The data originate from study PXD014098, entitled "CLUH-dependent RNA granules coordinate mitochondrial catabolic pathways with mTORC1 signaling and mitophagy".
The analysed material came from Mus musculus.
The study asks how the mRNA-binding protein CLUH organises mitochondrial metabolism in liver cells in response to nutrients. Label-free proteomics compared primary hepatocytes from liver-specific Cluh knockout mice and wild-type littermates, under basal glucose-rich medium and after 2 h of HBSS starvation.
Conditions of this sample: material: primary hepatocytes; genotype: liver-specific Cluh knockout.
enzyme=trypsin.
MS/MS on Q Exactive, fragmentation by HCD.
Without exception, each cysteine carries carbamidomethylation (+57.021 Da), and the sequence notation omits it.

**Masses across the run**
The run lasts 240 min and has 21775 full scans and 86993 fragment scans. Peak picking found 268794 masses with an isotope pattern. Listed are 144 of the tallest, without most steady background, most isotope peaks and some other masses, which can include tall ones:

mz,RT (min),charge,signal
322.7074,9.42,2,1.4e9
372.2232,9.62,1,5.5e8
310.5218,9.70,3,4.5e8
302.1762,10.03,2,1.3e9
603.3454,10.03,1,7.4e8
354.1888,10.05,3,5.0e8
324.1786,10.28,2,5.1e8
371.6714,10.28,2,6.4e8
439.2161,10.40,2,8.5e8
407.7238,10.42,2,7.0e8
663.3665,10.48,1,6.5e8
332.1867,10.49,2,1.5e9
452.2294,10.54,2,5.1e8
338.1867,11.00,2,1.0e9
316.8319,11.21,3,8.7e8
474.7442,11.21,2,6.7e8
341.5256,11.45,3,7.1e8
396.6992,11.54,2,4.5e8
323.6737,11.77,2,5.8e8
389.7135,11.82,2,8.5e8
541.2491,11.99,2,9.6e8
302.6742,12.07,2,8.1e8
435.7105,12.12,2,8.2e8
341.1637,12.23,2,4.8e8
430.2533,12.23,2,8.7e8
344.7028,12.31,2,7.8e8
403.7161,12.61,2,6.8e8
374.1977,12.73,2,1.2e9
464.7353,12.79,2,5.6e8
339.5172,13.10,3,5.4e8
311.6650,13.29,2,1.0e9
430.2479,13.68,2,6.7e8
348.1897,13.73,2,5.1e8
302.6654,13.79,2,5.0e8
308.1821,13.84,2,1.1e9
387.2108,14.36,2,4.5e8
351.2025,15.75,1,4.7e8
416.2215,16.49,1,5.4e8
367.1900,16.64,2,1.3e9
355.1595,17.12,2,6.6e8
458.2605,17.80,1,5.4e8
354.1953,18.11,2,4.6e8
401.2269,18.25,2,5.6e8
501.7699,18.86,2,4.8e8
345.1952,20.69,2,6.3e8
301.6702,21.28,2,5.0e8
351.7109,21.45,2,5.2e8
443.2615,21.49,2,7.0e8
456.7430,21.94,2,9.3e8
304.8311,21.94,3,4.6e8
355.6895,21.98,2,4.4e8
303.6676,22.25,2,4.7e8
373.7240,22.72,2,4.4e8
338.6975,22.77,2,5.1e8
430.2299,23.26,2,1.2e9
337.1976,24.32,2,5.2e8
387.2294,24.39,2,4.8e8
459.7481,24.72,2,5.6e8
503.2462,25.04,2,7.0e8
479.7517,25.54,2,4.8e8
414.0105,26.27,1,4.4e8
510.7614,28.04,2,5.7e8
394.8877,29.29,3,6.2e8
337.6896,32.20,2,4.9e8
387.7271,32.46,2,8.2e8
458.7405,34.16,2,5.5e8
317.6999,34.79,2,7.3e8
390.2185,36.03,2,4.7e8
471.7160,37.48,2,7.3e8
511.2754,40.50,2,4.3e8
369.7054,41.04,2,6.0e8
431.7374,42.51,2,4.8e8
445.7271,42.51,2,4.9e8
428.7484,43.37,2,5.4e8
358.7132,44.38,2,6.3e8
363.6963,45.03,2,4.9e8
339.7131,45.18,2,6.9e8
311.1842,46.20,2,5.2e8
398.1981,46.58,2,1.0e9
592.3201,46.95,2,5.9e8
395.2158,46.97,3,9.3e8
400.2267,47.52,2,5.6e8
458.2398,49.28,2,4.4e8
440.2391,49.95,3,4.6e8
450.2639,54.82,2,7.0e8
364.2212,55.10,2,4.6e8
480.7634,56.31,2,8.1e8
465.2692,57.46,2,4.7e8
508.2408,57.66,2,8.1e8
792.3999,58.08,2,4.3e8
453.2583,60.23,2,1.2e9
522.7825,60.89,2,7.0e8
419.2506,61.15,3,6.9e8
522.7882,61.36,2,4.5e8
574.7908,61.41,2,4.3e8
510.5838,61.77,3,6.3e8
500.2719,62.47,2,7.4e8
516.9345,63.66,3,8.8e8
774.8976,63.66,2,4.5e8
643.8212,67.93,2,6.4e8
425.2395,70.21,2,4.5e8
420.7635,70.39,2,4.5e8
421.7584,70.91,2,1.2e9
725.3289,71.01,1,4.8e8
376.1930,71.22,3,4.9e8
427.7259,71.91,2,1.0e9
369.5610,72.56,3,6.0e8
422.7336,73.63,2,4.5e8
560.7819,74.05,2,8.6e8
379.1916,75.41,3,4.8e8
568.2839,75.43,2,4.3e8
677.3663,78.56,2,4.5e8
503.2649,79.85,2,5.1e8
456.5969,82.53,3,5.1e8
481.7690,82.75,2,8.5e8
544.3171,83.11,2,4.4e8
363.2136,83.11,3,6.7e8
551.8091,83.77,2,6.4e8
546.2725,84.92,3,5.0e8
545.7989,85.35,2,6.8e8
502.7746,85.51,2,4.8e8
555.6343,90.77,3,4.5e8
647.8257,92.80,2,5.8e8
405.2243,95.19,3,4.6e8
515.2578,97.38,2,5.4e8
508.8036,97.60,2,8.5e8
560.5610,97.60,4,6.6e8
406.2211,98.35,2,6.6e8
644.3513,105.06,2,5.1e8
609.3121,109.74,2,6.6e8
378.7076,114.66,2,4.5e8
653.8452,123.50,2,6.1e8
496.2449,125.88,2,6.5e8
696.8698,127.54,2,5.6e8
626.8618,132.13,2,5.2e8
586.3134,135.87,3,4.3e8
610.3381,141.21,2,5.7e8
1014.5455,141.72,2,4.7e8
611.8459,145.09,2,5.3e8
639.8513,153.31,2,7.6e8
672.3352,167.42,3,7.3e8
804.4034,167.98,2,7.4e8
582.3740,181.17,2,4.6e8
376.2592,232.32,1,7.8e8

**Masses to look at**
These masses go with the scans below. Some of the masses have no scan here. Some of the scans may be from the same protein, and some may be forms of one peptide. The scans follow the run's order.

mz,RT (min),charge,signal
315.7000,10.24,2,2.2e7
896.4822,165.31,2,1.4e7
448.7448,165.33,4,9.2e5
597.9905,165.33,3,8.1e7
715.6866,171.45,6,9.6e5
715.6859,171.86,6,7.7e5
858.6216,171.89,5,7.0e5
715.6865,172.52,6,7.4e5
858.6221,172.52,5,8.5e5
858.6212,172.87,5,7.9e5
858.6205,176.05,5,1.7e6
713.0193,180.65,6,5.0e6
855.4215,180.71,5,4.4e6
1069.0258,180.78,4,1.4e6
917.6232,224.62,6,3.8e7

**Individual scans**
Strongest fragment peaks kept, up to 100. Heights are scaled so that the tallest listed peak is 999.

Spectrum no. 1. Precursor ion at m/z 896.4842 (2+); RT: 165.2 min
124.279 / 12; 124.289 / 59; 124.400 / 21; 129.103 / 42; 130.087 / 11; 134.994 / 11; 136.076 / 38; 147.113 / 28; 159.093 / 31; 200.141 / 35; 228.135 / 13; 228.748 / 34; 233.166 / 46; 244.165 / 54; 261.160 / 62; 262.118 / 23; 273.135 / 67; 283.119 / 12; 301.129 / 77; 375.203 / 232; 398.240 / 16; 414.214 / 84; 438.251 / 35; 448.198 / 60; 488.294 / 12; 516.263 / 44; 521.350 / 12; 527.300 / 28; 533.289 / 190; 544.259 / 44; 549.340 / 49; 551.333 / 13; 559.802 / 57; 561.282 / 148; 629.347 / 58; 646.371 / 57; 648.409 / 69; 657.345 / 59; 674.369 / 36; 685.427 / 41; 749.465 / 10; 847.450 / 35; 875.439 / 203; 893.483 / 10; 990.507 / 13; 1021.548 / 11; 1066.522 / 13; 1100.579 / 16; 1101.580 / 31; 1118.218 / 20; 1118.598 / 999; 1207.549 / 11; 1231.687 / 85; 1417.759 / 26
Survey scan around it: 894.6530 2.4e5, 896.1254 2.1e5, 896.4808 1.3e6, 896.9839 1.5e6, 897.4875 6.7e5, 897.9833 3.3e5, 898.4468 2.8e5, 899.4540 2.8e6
Shortlist:
- LFNWIPQNDLLGHPK | high, 99%
From: UDP-glucuronosyltransferase 2A3 (Ugt2a3, Q8BWQ1)
Annotation:
129.103 → y1-18
130.087 → y1-17
147.113 → y1
159.093 → W immonium
233.166 → a2
244.165 → y2
261.160 → b2
262.118 → FN internal
273.135 → NW-28 internal
301.129 → NW internal
375.203 → b3
414.214 → NWI internal
438.251 → y4
448.198 → FNW internal
533.289 → a4
544.259 → b4-17
551.333 → y5
559.802 → y10^2
561.282 → b4
646.371 → a5
657.345 → b5-17
674.369 → b5
893.483 → y8
1021.548 → y9
1100.579 → y10-18
1101.580 → y10-17
1118.598 → y10
1231.687 → y11
1417.759 → y12

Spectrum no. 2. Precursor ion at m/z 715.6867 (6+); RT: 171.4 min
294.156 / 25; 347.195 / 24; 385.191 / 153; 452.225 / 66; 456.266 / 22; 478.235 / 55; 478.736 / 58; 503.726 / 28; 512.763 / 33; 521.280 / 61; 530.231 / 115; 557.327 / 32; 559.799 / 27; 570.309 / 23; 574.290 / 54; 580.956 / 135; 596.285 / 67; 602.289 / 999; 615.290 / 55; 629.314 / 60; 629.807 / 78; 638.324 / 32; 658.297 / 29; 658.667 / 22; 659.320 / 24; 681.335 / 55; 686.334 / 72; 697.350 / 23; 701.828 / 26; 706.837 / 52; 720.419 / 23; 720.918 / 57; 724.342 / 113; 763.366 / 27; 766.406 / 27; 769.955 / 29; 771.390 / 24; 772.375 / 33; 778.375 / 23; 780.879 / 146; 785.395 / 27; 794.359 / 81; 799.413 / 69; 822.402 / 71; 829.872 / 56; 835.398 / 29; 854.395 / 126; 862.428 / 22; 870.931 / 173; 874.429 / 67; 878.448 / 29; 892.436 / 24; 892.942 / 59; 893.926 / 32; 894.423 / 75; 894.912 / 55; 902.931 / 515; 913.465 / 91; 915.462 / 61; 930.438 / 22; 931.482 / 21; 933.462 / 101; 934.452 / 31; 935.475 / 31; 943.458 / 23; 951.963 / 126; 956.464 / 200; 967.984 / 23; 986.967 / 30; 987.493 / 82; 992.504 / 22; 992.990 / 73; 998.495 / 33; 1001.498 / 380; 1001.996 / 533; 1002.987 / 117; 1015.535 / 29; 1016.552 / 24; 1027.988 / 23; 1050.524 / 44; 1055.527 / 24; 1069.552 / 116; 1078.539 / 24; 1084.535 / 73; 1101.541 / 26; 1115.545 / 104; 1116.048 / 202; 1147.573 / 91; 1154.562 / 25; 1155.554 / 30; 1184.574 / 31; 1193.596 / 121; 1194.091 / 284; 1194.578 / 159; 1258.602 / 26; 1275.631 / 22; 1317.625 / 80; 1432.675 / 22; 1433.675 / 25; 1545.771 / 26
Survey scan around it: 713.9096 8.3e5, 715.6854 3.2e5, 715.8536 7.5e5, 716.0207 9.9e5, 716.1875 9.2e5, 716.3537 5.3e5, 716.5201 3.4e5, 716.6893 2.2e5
Shortlist:
- AFITHGGTNGIYEAIYHGVPMVGVPM[Oxidation]LGDQPHNIAHMEAK | high, 99%
From: UDP-glucuronosyltransferase 2A3 (Ugt2a3, Q8BWQ1)
Annotation:
294.156 → HGV internal
347.195 → y3
385.191 → GVPM internal
478.235 → y4
478.736 → b10^2
530.231 → PM[Oxidation]LGD internal
570.309 → b5
574.290 → y10^2
602.289 → y16^3
615.290 → y5
629.314 → y11-18^2
629.807 → y11-17^2
638.324 → y11^2
681.335 → b13^2
686.334 → y6
724.342 → y13^2
763.366 → y21^3
772.375 → y14-17^2
780.879 → y14^2
785.395 → b8
799.413 → y7
822.402 → y15-64^2
854.395 → y15^2
870.931 → y16-64^2
893.926 → y16-18^2
894.423 → y16-17^2
902.931 → y16^2
913.465 → y8
943.458 → b18-17^2
951.963 → b18^2
956.464 → b10
992.504 → b19-18^2
992.990 → b19-17^2
1001.498 → b19^2
1001.996 → b19^2 isotope
1050.524 → y9
1069.552 → b11
1115.545 → b21^2
1116.048 → b21^2 isotope
1147.573 → y10
1184.574 → b23-18^2
1193.596 → b23^2
1194.091 → y22^2
1258.602 → y11-17
1275.631 → y11
1432.675 → b14
1433.675 → b14 isotope
1545.771 → b15

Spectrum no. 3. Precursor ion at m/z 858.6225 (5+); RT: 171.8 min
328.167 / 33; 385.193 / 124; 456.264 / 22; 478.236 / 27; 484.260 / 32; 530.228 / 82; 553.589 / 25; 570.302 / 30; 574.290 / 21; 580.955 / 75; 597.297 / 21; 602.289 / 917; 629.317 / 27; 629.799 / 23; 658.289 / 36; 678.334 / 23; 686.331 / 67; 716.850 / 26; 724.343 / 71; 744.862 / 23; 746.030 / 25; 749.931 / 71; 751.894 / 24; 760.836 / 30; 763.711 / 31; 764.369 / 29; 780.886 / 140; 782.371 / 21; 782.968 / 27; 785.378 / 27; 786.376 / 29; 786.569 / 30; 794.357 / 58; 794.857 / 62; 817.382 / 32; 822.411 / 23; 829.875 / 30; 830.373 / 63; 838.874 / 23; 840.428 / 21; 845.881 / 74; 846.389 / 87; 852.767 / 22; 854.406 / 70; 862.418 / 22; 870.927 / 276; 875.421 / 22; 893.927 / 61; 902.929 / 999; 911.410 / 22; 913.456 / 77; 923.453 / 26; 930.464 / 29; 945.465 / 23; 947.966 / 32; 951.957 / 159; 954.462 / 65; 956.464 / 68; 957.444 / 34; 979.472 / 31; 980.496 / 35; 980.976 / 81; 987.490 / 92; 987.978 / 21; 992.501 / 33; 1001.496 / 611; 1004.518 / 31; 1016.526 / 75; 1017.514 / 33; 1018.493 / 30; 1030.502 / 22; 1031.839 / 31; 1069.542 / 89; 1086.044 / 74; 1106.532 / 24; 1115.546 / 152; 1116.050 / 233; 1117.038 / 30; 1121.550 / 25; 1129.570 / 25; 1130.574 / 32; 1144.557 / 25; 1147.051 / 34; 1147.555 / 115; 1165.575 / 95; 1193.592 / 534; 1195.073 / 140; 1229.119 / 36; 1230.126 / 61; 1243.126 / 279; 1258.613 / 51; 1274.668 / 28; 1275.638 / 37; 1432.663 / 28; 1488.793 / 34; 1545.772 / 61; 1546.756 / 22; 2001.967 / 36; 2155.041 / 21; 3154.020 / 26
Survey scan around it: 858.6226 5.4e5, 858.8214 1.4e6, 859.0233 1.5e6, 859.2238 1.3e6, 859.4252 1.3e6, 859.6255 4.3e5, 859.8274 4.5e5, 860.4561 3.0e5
Same neutral mass as scan 2, at another charge and at about the same time. Recurring here: scan 2's y10, y10^2, y11, y13^2, y14^2, y15^2, y16^2 and y16^3.
Shortlist:
- AFITHGGTNGIYEAIYHGVPMVGVPM[Oxidation]LGDQPHNIAHMEAK | high, 99%
From: UDP-glucuronosyltransferase 2A3 (Ugt2a3, Q8BWQ1)
Annotation:
328.167 → VPM internal
385.193 → GVPM internal
478.236 → y4
484.260 → PMVGV internal
530.228 → PM[Oxidation]LGD internal
570.302 → b5
574.290 → y10^2
602.289 → y16^3
629.317 → y11-18^2
629.799 → y11-17^2
658.289 → PM[Oxidation]LGDQ internal
686.331 → y6
716.850 → b14^2
724.343 → y13^2
780.886 → y14^2
845.881 → y15-17^2
846.389 → y15-17^2 isotope
854.406 → y15^2
870.927 → y16-64^2
893.927 → y16-18^2
902.929 → y16^2
913.456 → y8
923.453 → b17^2
951.957 → b18^2
956.464 → b10
980.976 → y18^2
992.501 → b19-18^2
1001.496 → b19^2
1030.502 → y19^2
1069.542 → b11
1106.532 → b21-18^2
1115.546 → b21^2
1116.050 → b21^2 isotope
1129.570 → y10-18
1130.574 → y10-18 isotope
1144.557 → y21^2
1147.555 → y10
1193.592 → b23^2
1243.126 → b24^2
1258.613 → y11-17
1275.638 → y11
1545.772 → b15
2001.967 → b19

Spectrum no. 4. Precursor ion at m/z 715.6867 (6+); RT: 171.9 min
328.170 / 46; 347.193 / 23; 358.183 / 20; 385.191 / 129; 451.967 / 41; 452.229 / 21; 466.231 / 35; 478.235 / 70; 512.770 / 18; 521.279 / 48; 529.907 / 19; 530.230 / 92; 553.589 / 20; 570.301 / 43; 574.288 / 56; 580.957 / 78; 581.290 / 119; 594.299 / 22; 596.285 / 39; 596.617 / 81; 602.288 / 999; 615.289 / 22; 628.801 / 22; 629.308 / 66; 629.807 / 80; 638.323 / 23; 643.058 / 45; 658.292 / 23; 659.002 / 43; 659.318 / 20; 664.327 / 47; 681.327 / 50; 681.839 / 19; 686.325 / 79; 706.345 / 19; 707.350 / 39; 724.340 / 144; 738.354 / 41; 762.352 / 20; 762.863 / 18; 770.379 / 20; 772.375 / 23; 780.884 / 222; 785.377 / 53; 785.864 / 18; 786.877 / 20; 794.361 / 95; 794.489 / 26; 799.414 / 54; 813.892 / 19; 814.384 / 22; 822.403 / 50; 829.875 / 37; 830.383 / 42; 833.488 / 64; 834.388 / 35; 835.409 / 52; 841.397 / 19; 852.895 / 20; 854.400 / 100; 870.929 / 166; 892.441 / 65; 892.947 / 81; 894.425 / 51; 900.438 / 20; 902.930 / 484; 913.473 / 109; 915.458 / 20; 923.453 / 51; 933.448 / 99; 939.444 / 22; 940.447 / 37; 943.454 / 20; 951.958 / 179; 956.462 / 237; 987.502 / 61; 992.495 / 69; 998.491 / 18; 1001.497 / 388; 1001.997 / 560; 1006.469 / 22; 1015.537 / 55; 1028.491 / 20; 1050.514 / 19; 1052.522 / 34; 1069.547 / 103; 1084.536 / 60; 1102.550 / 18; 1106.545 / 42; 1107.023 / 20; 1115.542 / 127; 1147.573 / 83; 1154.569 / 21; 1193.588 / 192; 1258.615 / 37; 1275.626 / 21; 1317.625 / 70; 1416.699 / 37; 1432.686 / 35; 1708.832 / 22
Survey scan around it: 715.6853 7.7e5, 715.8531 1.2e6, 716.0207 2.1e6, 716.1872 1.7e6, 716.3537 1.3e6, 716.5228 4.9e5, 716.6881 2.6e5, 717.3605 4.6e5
Same precursor as scan 2 and at about the same time. Shared peaks include that scan's y10^2, y11, y11^2, y13^2, y14^2, y15^2, y16^2 and y16^3.
Shortlist:
- AFITHGGTNGIYEAIYHGVPMVGVPM[Oxidation]LGDQPHNIAHMEAK | high, 99%
From: UDP-glucuronosyltransferase 2A3 (Ugt2a3, Q8BWQ1)
Annotation:
328.170 → VPM internal
347.193 → y3
358.183 → PM[Oxidation]L internal
385.191 → GVPM internal
478.235 → y4
530.230 → PM[Oxidation]LGD internal
570.301 → b5
574.288 → y10^2
602.288 → y16^3
615.289 → y5
629.308 → y11-18^2
629.807 → y11-17^2
638.323 → y11^2
681.327 → b13^2
686.325 → y6
724.340 → y13^2
772.375 → y14-17^2
780.884 → y14^2
799.414 → y7
822.403 → y15-64^2
854.400 → y15^2
870.929 → y16-64^2
894.425 → y16-17^2
902.930 → y16^2
923.453 → b17^2
943.454 → b18-17^2
951.958 → b18^2
956.462 → b10
992.495 → b19-18^2
1001.497 → b19^2
1001.997 → b19^2 isotope
1050.514 → y9
1052.522 → b11-17
1069.547 → b11
1106.545 → b21-18^2
1107.023 → b21-17^2
1115.542 → b21^2
1147.573 → y10
1193.588 → b23^2
1258.615 → y11-17
1275.626 → y11
1432.686 → b14
1708.832 → b16

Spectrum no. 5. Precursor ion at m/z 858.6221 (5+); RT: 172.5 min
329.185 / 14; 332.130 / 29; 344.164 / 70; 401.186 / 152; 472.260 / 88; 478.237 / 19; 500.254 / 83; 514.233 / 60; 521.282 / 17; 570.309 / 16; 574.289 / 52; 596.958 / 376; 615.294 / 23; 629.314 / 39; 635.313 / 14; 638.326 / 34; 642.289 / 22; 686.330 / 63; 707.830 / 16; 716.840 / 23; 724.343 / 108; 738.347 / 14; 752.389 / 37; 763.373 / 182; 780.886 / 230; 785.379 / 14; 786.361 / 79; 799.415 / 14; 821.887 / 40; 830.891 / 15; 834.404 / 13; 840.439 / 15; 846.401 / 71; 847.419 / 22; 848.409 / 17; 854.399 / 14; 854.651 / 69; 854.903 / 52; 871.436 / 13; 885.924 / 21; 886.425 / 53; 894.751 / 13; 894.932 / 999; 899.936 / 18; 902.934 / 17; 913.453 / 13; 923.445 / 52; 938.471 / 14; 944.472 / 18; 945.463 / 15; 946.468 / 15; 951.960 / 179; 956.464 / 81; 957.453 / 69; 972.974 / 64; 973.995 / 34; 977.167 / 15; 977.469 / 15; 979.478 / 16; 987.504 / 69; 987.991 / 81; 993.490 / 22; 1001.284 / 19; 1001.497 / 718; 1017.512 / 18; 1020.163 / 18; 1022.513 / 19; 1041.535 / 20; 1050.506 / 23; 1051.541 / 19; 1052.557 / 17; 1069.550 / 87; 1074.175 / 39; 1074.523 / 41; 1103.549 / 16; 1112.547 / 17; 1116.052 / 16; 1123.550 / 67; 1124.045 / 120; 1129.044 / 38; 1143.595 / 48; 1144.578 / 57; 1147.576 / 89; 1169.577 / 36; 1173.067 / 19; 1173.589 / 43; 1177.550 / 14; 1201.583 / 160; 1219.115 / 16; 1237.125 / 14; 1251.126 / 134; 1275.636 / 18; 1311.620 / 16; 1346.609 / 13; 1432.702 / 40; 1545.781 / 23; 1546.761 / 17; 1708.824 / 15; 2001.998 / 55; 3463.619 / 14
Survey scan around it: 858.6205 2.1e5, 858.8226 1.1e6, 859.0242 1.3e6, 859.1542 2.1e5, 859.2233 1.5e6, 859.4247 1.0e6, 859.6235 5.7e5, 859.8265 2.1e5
Same precursor as scan 3. A modification may sit on another residue here, which would move the fragments between the two sites. The peaks in common include scan 3's y4, y6, y8, y10, y10^2, y11, y13^2 and y14^2.
Shortlist:
- AFITHGGTNGIYEAIYHGVPM[Oxidation]VGVPMLGDQPHNIAHMEAK | high, 99%
From: UDP-glucuronosyltransferase 2A3 (Ugt2a3, Q8BWQ1)
Annotation:
329.185 → y3-18
332.130 → MEA internal
344.164 → VPM[Oxidation] internal
401.186 → GVPM[Oxidation] internal
478.237 → y4
500.254 → PM[Oxidation]VGV internal
514.233 → PMLGD internal
570.309 → b5
574.289 → y10^2
596.958 → y16^3
615.294 → y5
629.314 → y11-18^2
638.326 → y11^2
642.289 → PMLGDQ internal
686.330 → y6
707.830 → b14-18^2
716.840 → b14^2
724.343 → y13^2
763.373 → y21^3
780.886 → y14^2
785.379 → b8
799.415 → y7
834.404 → b24^3
846.401 → y15^2
885.924 → y16-18^2
886.425 → y16-17^2
894.932 → y16^2
913.453 → y8
923.445 → b17^2
944.472 → y17^2
951.960 → b18^2
956.464 → b10
972.974 → y18^2
1001.497 → b19^2
1022.513 → y19^2
1050.506 → y9
1051.541 → b11-18
1069.550 → b11
1074.175 → y29^3
1123.550 → b21^2
1124.045 → b21^2 isotope
1147.576 → y10
1173.067 → b22^2
1201.583 → b23^2
1251.126 → b24^2
1275.636 → y11
1432.702 → b14
1545.781 → b15
1708.824 → b16
2001.998 → b19

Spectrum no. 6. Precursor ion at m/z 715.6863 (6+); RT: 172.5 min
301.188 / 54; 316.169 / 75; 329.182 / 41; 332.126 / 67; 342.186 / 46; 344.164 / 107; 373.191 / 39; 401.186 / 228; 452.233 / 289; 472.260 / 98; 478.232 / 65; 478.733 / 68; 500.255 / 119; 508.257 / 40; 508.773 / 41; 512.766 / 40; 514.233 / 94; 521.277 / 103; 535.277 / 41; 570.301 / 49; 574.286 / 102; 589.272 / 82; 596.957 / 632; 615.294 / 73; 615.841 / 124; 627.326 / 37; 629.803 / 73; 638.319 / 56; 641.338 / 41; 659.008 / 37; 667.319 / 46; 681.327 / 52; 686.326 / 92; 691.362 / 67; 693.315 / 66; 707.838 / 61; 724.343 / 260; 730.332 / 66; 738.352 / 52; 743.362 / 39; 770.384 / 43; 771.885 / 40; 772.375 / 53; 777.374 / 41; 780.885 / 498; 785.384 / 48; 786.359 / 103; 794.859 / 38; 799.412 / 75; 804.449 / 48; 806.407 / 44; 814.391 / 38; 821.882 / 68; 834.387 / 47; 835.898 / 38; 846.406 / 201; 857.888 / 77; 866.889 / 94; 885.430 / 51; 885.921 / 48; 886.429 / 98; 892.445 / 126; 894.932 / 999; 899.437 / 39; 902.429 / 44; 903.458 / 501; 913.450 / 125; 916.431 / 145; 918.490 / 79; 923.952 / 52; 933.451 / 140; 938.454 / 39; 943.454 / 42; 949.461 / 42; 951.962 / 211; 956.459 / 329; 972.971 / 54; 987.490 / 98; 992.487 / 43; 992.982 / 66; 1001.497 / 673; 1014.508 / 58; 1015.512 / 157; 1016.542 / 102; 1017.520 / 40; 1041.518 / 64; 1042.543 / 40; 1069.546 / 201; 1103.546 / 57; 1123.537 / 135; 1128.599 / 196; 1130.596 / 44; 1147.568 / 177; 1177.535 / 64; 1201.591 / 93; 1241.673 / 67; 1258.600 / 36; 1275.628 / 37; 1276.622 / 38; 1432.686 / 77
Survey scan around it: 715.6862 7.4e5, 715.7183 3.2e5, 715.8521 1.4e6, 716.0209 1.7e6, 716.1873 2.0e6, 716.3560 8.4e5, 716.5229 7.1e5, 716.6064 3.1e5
The same neutral mass as scan 5, at another charge and at about the same time. Recurring here: scan 5's y11, y11^2, y13^2, y14^2, y15^2, y16^2, y16^3 and y18^2.
Shortlist:
- AFITHGGTNGIYEAIYHGVPM[Oxidation]VGVPMLGDQPHNIAHMEAK | high, 99%
From: UDP-glucuronosyltransferase 2A3 (Ugt2a3, Q8BWQ1)
Annotation:
329.182 → y3-18
332.126 → MEA internal
342.186 → PML internal
344.164 → VPM[Oxidation] internal
401.186 → GVPM[Oxidation] internal
478.232 → y4
478.733 → b10^2
500.255 → PM[Oxidation]VGV internal
514.233 → PMLGD internal
535.277 → b11^2
570.301 → b5
574.286 → y10^2
596.957 → y16^3
615.294 → y5
627.326 → b6
629.803 → y11-17^2
638.319 → y11^2
681.327 → b13^2
686.326 → y6
707.838 → b14-18^2
724.343 → y13^2
771.885 → y14-18^2
772.375 → y14-17^2
780.885 → y14^2
785.384 → b8
799.412 → y7
846.406 → y15^2
885.921 → y16-18^2
886.429 → y16-18^2 isotope
894.932 → y16^2
899.437 → b9
913.450 → y8
938.454 → b10-18
943.454 → b18-17^2
951.962 → b18^2
956.459 → b10
972.971 → y18^2
992.487 → b19-18^2
992.982 → b19-17^2
1001.497 → b19^2
1041.518 → b20-17^2
1069.546 → b11
1123.537 → b21^2
1147.568 → y10
1201.591 → b23^2
1258.600 → y11-17
1275.628 → y11
1276.622 → y11 isotope
1432.686 → b14

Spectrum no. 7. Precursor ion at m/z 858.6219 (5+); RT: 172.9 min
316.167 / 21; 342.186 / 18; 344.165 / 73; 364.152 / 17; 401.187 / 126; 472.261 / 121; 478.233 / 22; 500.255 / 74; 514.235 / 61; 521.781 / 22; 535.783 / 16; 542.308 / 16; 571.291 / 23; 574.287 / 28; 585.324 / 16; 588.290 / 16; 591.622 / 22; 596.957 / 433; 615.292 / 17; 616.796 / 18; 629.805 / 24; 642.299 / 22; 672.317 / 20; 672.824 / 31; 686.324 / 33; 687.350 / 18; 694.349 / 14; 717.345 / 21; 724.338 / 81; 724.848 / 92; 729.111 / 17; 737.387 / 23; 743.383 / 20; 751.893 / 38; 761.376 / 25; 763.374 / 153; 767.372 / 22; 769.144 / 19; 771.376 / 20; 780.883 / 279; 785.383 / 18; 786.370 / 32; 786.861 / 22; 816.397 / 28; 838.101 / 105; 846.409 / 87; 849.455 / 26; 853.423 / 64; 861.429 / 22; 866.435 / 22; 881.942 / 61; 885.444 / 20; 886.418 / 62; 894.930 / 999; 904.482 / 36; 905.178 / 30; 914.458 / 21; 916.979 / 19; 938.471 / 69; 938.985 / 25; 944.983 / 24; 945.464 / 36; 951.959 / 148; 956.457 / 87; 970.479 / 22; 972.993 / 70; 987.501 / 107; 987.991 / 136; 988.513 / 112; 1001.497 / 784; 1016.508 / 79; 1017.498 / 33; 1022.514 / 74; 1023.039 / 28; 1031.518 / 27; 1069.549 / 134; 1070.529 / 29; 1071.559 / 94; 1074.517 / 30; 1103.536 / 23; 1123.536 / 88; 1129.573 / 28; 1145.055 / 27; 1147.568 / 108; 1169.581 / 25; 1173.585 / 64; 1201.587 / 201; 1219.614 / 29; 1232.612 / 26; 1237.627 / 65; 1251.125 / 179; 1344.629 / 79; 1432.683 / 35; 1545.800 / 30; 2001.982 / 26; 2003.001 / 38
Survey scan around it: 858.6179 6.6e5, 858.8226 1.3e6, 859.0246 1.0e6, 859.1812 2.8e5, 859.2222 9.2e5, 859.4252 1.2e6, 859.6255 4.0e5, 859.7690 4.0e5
The same precursor as scan 5 and at about the same time. Recurring here: scan 5's y10^2, y13^2, y14^2, y15^2, y16^2, y16^3, y19^2 and y21^3.
Shortlist:
- AFITHGGTNGIYEAIYHGVPM[Oxidation]VGVPMLGDQPHNIAHMEAK | fairly high, 90%
From: UDP-glucuronosyltransferase 2A3 (Ugt2a3, Q8BWQ1)
Annotation:
342.186 → PML internal
344.165 → VPM[Oxidation] internal
364.152 → YEA internal
401.187 → GVPM[Oxidation] internal
478.233 → y4
500.255 → PM[Oxidation]VGV internal
514.235 → PMLGD internal
574.287 → y10^2
596.957 → y16^3
615.292 → y5
629.805 → y11-17^2
672.317 → b13-18^2
672.824 → b13-17^2
686.324 → y6
724.338 → y13^2
763.374 → y21^3
767.372 → b8-18
780.883 → y14^2
785.383 → b8
846.409 → y15^2
886.418 → y16-17^2
894.930 → y16^2
914.458 → b17-18^2
951.959 → b18^2
956.457 → b10
1001.497 → b19^2
1022.514 → y19^2
1069.549 → b11
1123.536 → b21^2
1129.573 → y10-18
1147.568 → y10
1201.587 → b23^2
1232.612 → b12
1251.125 → b24^2
1344.629 → b13-17
1432.683 → b14
2001.982 → b19
2003.001 → b19 isotope

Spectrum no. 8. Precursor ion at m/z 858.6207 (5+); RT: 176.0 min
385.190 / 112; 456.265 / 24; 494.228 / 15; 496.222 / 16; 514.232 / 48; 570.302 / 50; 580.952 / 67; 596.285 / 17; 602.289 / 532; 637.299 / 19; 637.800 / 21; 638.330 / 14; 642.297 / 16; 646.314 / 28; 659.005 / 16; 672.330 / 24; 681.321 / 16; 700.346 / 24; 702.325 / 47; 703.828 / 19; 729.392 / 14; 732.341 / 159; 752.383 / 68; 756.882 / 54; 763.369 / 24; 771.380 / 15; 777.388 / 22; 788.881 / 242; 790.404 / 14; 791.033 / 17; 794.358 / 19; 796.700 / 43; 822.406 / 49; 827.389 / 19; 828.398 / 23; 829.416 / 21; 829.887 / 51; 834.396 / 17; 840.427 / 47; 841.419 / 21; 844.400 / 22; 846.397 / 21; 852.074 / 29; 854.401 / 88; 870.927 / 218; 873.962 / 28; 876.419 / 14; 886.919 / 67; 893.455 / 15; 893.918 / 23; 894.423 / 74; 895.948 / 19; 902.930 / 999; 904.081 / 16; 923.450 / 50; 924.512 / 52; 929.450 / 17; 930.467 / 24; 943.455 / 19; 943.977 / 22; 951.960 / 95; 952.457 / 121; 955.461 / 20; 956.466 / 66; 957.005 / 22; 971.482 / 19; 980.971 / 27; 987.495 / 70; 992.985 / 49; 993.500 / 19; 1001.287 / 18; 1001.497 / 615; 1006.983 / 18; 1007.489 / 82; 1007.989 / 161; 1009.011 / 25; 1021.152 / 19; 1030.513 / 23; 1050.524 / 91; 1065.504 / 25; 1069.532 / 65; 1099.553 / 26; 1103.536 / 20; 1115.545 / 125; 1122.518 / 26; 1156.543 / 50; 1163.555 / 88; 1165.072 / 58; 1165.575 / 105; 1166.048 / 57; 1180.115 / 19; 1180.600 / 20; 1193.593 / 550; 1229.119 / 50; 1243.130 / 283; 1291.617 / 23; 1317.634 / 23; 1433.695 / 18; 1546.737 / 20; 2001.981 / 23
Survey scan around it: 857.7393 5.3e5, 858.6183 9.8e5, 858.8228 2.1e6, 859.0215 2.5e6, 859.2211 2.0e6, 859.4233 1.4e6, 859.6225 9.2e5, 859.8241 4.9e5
The same precursor as scan 7, but 3 min later. A modification may sit on another residue here, which would move the fragments between the two sites. Recurring here: that scan's b10, b11, b18^2, b19, b19^2 and y21^3.
Shortlist:
- AFITHGGTNGIYEAIYHGVPMVGVPMLGDQPHNIAHM[Oxidation]EAK | high, 99%
From: UDP-glucuronosyltransferase 2A3 (Ugt2a3, Q8BWQ1)
Annotation:
385.190 → GVPM internal
494.228 → y4
514.232 → PMLGD internal
570.302 → b5
602.289 → y16^3
637.299 → y11-18^2
637.800 → y11-17^2
638.330 → y6-64
646.314 → y11^2
672.330 → b13-18^2
681.321 → b13^2
700.346 → b20^3
702.325 → y6
703.828 → y12^2
732.341 → y13^2
756.882 → y14-64^2
763.369 → y21^3
788.881 → y14^2
822.406 → y15-64^2
846.397 → b16-17^2
854.401 → y15^2
870.927 → y16-64^2
893.918 → y16-18^2
894.423 → y16-17^2
902.930 → y16^2
923.450 → b17^2
929.450 → y8
943.455 → b18-17^2
951.960 → b18^2
952.457 → y17^2
956.466 → b10
980.971 → y18^2
992.985 → b19-17^2
1001.497 → b19^2
1030.513 → y19^2
1069.532 → b11
1115.545 → b21^2
1156.543 → b22-17^2
1163.555 → y10
1165.072 → b22^2
1165.575 → b22^2 isotope
1193.593 → b23^2
1243.130 → b24^2
1291.617 → y11
1433.695 → b28-17^2
2001.981 → b19

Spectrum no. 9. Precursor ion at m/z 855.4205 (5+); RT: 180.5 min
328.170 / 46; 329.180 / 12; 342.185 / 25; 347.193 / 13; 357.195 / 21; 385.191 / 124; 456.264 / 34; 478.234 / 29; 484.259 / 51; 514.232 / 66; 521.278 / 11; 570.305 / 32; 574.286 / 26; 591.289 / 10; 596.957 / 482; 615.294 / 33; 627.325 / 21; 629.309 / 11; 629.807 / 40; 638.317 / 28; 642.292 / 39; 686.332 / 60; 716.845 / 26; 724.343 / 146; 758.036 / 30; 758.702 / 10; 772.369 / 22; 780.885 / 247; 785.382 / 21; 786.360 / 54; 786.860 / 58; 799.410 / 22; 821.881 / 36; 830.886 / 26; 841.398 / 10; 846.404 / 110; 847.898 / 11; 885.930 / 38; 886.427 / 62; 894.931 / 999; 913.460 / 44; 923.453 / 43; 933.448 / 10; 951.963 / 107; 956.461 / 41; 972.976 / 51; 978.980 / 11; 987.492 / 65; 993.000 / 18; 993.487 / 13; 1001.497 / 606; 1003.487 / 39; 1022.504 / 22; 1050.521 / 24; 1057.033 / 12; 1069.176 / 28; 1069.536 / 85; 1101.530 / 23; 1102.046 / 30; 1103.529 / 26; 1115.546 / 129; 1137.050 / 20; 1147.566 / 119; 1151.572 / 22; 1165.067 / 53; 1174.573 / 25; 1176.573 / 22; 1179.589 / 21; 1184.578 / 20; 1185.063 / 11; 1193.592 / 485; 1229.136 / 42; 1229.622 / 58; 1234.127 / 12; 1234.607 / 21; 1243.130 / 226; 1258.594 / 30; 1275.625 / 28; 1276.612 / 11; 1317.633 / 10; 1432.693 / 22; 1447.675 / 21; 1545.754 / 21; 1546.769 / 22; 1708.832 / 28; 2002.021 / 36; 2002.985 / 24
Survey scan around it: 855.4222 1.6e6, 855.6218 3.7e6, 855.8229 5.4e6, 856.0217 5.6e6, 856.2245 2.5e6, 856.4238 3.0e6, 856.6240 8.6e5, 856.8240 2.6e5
Relative to scan 8, the neutral mass is about 16.00 Da lighter. Recurring here: that scan's b11, b17^2, b18^2, b19^2, b21^2, b22^2, b23^2 and b24^2. Shifted by that mass: scan 8's y4 to 478.234, y6 to 686.332, y8 to 913.460, y10 to 1147.566, y11 to 1275.625.
Shortlist:
- AFITHGGTNGIYEAIYHGVPMVGVPMLGDQPHNIAHMEAK | high, 99%
From: UDP-glucuronosyltransferase 2A3 (Ugt2a3, Q8BWQ1)
Annotation:
328.170 → VPM internal
329.180 → y3-18
342.185 → PML internal
347.193 → y3
385.191 → GVPM internal
478.234 → y4
484.259 → PMVGV internal
514.232 → PMLGD internal
570.305 → b5
574.286 → y10^2
596.957 → y16^3
615.294 → y5
627.325 → b6
629.309 → y11-18^2
629.807 → y11-17^2
638.317 → y11^2
642.292 → PMLGDQ internal
686.332 → y6
716.845 → b14^2
724.343 → y13^2
758.036 → y21^3
772.369 → y14-17^2
780.885 → y14^2
799.410 → y7
846.404 → y15^2
885.930 → y16-18^2
886.427 → y16-17^2
894.931 → y16^2
913.460 → y8
923.453 → b17^2
951.963 → b18^2
956.461 → b10
972.976 → y18^2
1001.497 → b19^2
1022.504 → y19^2
1050.521 → y9
1069.536 → b11
1115.546 → b21^2
1147.566 → y10
1165.067 → b22^2
1184.578 → b23-18^2
1185.063 → b23-17^2
1193.592 → b23^2
1234.127 → b24-18^2
1234.607 → b24-17^2
1243.130 → b24^2
1258.594 → y11-17
1275.625 → y11
1432.693 → b14
1447.675 → y13
1545.754 → b15
1546.769 → b15 isotope
1708.832 → b16

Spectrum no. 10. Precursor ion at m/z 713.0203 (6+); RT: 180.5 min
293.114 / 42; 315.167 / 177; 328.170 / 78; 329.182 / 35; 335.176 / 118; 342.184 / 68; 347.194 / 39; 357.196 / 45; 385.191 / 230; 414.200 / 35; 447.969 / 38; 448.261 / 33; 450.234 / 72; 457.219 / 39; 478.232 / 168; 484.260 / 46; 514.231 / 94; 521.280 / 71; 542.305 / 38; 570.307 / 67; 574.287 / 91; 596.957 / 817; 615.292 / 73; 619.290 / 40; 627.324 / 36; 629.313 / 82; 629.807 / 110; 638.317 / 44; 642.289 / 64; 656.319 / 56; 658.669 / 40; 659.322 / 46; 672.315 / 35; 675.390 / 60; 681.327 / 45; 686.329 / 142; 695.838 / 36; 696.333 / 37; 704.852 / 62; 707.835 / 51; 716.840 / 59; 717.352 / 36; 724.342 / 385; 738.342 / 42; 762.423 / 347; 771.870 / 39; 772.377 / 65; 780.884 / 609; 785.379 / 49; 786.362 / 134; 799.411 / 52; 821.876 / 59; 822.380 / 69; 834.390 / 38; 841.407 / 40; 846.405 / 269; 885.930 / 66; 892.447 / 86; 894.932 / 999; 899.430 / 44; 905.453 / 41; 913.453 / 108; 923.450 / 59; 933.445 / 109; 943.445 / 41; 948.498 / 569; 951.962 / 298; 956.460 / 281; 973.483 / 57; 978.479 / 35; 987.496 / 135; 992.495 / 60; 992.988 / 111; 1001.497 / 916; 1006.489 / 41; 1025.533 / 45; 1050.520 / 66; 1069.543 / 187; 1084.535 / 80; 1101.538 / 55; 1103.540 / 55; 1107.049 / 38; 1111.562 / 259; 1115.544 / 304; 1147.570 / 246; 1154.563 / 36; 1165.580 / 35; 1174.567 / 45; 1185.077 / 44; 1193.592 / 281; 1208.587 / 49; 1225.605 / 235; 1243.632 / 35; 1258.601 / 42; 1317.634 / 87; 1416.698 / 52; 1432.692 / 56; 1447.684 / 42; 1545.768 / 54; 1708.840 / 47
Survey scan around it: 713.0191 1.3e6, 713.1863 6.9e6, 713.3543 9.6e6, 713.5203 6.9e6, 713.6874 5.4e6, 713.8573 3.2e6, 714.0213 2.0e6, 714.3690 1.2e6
The same neutral mass as scan 9, in a different charge state and at about the same time. The peaks in common include that scan's y10^2, y11^2, y13, y13^2, y14^2, y15^2, y16^2 and y16^3.
Shortlist:
- AFITHGGTNGIYEAIYHGVPMVGVPMLGDQPHNIAHMEAK | high, 99%
From: UDP-glucuronosyltransferase 2A3 (Ugt2a3, Q8BWQ1)
Annotation:
293.114 → YE internal
328.170 → VPM internal
329.182 → y3-18
342.184 → PML internal
347.194 → y3
385.191 → GVPM internal
414.200 → LGDQ internal
457.219 → YHGV internal
478.232 → y4
484.260 → PMVGV internal
514.231 → PMLGD internal
542.305 → a5
570.307 → b5
574.287 → y10^2
596.957 → y16^3
615.292 → y5
627.324 → b6
629.313 → y11-18^2
629.807 → y11-17^2
638.317 → y11^2
642.289 → PMLGDQ internal
672.315 → b13-18^2
681.327 → b13^2
686.329 → y6
695.838 → y12^2
696.333 → y12^2 isotope
707.835 → b14-18^2
716.840 → b14^2
724.342 → y13^2
771.870 → y14-18^2
772.377 → y14-17^2
780.884 → y14^2
799.411 → y7
846.405 → y15^2
885.930 → y16-18^2
894.932 → y16^2
899.430 → b9
913.453 → y8
923.450 → b17^2
943.445 → b18-17^2
951.962 → b18^2
956.460 → b10
992.495 → b19-18^2
992.988 → b19-17^2
1001.497 → b19^2
1050.520 → y9
1069.543 → b11
1115.544 → b21^2
1147.570 → y10
1185.077 → b23-17^2
1193.592 → b23^2
1258.601 → y11-17
1432.692 → b14
1447.684 → y13
1545.768 → b15
1708.840 → b16

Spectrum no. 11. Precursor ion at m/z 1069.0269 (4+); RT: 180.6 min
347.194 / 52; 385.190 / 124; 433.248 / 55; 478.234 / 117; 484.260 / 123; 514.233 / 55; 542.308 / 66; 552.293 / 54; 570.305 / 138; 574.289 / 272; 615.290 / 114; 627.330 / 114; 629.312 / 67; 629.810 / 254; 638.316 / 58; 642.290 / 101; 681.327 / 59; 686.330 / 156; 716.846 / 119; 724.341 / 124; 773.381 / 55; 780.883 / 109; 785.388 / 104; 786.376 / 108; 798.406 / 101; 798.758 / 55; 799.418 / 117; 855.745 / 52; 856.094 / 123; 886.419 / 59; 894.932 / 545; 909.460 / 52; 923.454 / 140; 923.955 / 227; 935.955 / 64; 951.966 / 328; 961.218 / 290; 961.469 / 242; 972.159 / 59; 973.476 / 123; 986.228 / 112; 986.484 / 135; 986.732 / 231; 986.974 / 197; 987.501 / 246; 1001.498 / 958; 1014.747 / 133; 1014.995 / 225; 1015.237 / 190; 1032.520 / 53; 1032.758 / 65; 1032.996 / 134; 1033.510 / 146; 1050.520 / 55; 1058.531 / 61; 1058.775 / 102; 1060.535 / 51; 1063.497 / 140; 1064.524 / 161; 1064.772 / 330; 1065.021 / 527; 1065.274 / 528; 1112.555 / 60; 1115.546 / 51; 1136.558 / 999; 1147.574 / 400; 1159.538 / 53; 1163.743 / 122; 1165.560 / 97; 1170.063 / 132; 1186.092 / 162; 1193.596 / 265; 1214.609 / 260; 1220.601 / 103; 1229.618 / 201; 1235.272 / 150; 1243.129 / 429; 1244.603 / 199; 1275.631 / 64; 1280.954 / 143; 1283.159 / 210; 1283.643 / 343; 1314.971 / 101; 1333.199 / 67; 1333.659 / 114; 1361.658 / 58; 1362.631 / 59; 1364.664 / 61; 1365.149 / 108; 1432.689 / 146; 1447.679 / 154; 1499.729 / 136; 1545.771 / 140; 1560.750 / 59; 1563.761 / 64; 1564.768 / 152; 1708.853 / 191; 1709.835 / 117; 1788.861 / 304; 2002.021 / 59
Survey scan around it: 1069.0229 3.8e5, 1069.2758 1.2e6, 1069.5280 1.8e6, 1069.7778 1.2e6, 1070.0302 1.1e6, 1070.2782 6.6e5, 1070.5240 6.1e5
The same neutral mass as scan 10, in a different charge state and at about the same time. Recurring here: that scan's y9, y10, y10^2, y11^2, y13, y13^2, y14^2 and y16^2.
Shortlist:
- AFITHGGTNGIYEAIYHGVPMVGVPMLGDQPHNIAHMEAK | high, 99%
From: UDP-glucuronosyltransferase 2A3 (Ugt2a3, Q8BWQ1)
Annotation:
347.194 → y3
385.190 → GVPM internal
433.248 → b4
478.234 → y4
484.260 → PMVGV internal
514.233 → PMLGD internal
542.308 → a5
552.293 → b5-18
570.305 → b5
574.289 → y10^2
615.290 → y5
627.330 → b6
629.312 → y11-18^2
629.810 → y11-17^2
638.316 → y11^2
642.290 → PMLGDQ internal
681.327 → b13^2
686.330 → y6
716.846 → b14^2
724.341 → y13^2
773.381 → b15^2
780.883 → y14^2
785.388 → b8
799.418 → y7
855.745 → y24^3
886.419 → y16-17^2
894.932 → y16^2
923.454 → b17^2
923.955 → b17^2 isotope
935.955 → y17-17^2
951.966 → b18^2
986.228 → y37^4
986.484 → y37^4 isotope
986.732 → y37^4 2nd isotope
1001.498 → b19^2
1032.520 → y9-18
1050.520 → y9
1064.524 → p-18^4
1064.772 → p-17^4
1065.021 → p-17^4 isotope
1065.274 → p-17^4 2nd isotope
1115.546 → b21^2
1136.558 → y21^2
1147.574 → y10
1186.092 → y22^2
1193.596 → b23^2
1214.609 → y23^2
1235.272 → y35^3
1243.129 → b24^2
1275.631 → y11
1280.954 → y36^3
1283.159 → b25-17^2
1333.659 → a13
1361.658 → b13
1364.664 → y25^2
1432.689 → b14
1447.679 → y13
1499.729 → b29^2
1545.771 → b15
1560.750 → y14
1563.761 → b30^2
1708.853 → b16
1788.861 → y16
2002.021 → b19

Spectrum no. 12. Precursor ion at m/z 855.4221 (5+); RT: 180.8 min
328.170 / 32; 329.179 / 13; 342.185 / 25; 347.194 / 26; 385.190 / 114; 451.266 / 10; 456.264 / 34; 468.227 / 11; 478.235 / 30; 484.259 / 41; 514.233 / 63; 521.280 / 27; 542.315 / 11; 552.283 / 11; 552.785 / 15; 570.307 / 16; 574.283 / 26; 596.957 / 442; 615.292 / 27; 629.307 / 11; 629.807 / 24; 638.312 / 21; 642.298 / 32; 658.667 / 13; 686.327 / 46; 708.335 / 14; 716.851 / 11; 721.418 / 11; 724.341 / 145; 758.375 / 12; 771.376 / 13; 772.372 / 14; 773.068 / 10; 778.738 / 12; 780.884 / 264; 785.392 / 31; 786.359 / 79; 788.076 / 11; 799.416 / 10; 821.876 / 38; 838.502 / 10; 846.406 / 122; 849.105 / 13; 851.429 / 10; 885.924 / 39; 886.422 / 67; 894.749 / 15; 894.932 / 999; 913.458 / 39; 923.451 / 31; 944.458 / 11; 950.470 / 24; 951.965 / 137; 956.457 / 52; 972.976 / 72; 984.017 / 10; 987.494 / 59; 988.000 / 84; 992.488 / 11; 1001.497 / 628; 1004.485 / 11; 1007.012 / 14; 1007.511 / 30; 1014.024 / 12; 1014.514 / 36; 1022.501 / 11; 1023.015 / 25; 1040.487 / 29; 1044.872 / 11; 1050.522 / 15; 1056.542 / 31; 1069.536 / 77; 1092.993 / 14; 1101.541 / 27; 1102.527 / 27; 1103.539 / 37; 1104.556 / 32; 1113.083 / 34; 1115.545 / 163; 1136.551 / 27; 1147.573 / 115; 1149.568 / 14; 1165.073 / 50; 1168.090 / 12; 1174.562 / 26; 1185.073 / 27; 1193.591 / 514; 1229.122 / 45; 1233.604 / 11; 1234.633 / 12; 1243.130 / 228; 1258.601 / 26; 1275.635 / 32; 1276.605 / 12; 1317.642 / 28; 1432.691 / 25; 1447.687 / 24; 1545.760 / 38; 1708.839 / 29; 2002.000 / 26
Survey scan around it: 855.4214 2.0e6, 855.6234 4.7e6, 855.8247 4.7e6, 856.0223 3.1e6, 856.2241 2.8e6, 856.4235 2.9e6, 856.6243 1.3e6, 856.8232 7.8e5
Same neutral mass as scan 10, in a different charge state and at about the same time. Recurring here: that scan's y10^2, y11^2, y13, y13^2, y14^2, y15^2, y16^2 and y16^3.
Shortlist:
- AFITHGGTNGIYEAIYHGVPMVGVPMLGDQPHNIAHMEAK | high, 99%
From: UDP-glucuronosyltransferase 2A3 (Ugt2a3, Q8BWQ1)
Annotation:
328.170 → VPM internal
329.179 → y3-18
342.185 → PML internal
347.194 → y3
385.190 → GVPM internal
478.235 → y4
484.259 → PMVGV internal
514.233 → PMLGD internal
570.307 → b5
574.283 → y10^2
596.957 → y16^3
615.292 → y5
629.307 → y11-18^2
629.807 → y11-17^2
638.312 → y11^2
686.327 → y6
708.335 → b14-17^2
716.851 → b14^2
724.341 → y13^2
772.372 → y14-17^2
780.884 → y14^2
785.392 → b8
799.416 → y7
846.406 → y15^2
885.924 → y16-18^2
886.422 → y16-17^2
894.932 → y16^2
913.458 → y8
923.451 → b17^2
944.458 → y17^2
951.965 → b18^2
956.457 → b10
972.976 → y18^2
992.488 → b19-18^2
1001.497 → b19^2
1014.514 → y28^3
1022.501 → y19^2
1050.522 → y9
1069.536 → b11
1115.545 → b21^2
1136.551 → y21^2
1147.573 → y10
1165.073 → b22^2
1185.073 → b23-17^2
1193.591 → b23^2
1243.130 → b24^2
1258.601 → y11-17
1275.635 → y11
1432.691 → b14
1447.687 → y13
1545.760 → b15
1708.839 → b16
2002.000 → b19

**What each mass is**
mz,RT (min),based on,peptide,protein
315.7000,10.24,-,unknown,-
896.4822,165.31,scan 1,LFNWIPQNDLLGHPK,Ugt2a3
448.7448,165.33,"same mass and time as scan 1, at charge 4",LFNWIPQNDLLGHPK,Ugt2a3
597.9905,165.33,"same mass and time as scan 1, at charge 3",LFNWIPQNDLLGHPK,Ugt2a3
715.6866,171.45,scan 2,AFITHGGTNGIYEAIYHGVPMVGVPM[Oxidation]LGDQPHNIAHMEAK,Ugt2a3
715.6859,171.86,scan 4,AFITHGGTNGIYEAIYHGVPMVGVPM[Oxidation]LGDQPHNIAHMEAK,Ugt2a3
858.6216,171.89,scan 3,AFITHGGTNGIYEAIYHGVPMVGVPM[Oxidation]LGDQPHNIAHMEAK,Ugt2a3
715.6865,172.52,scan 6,AFITHGGTNGIYEAIYHGVPM[Oxidation]VGVPMLGDQPHNIAHMEAK,Ugt2a3
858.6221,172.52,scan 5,AFITHGGTNGIYEAIYHGVPM[Oxidation]VGVPMLGDQPHNIAHMEAK,Ugt2a3
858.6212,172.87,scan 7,AFITHGGTNGIYEAIYHGVPM[Oxidation]VGVPMLGDQPHNIAHMEAK,Ugt2a3
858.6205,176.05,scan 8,AFITHGGTNGIYEAIYHGVPMVGVPMLGDQPHNIAHM[Oxidation]EAK,Ugt2a3
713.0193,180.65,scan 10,AFITHGGTNGIYEAIYHGVPMVGVPMLGDQPHNIAHMEAK,Ugt2a3
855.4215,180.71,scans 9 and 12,AFITHGGTNGIYEAIYHGVPMVGVPMLGDQPHNIAHMEAK,Ugt2a3
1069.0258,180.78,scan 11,AFITHGGTNGIYEAIYHGVPMVGVPMLGDQPHNIAHMEAK,Ugt2a3
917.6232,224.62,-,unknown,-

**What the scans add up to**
- Scans 1, 2, 3, 4, 5, 6, 7, 8, 9, 10, 11 and 12: 2 peptides of UDP-glucuronosyltransferase 2A3 (Ugt2a3, Q8BWQ1). These scans cover residues 353-367 and 370-409 of its 534 residues.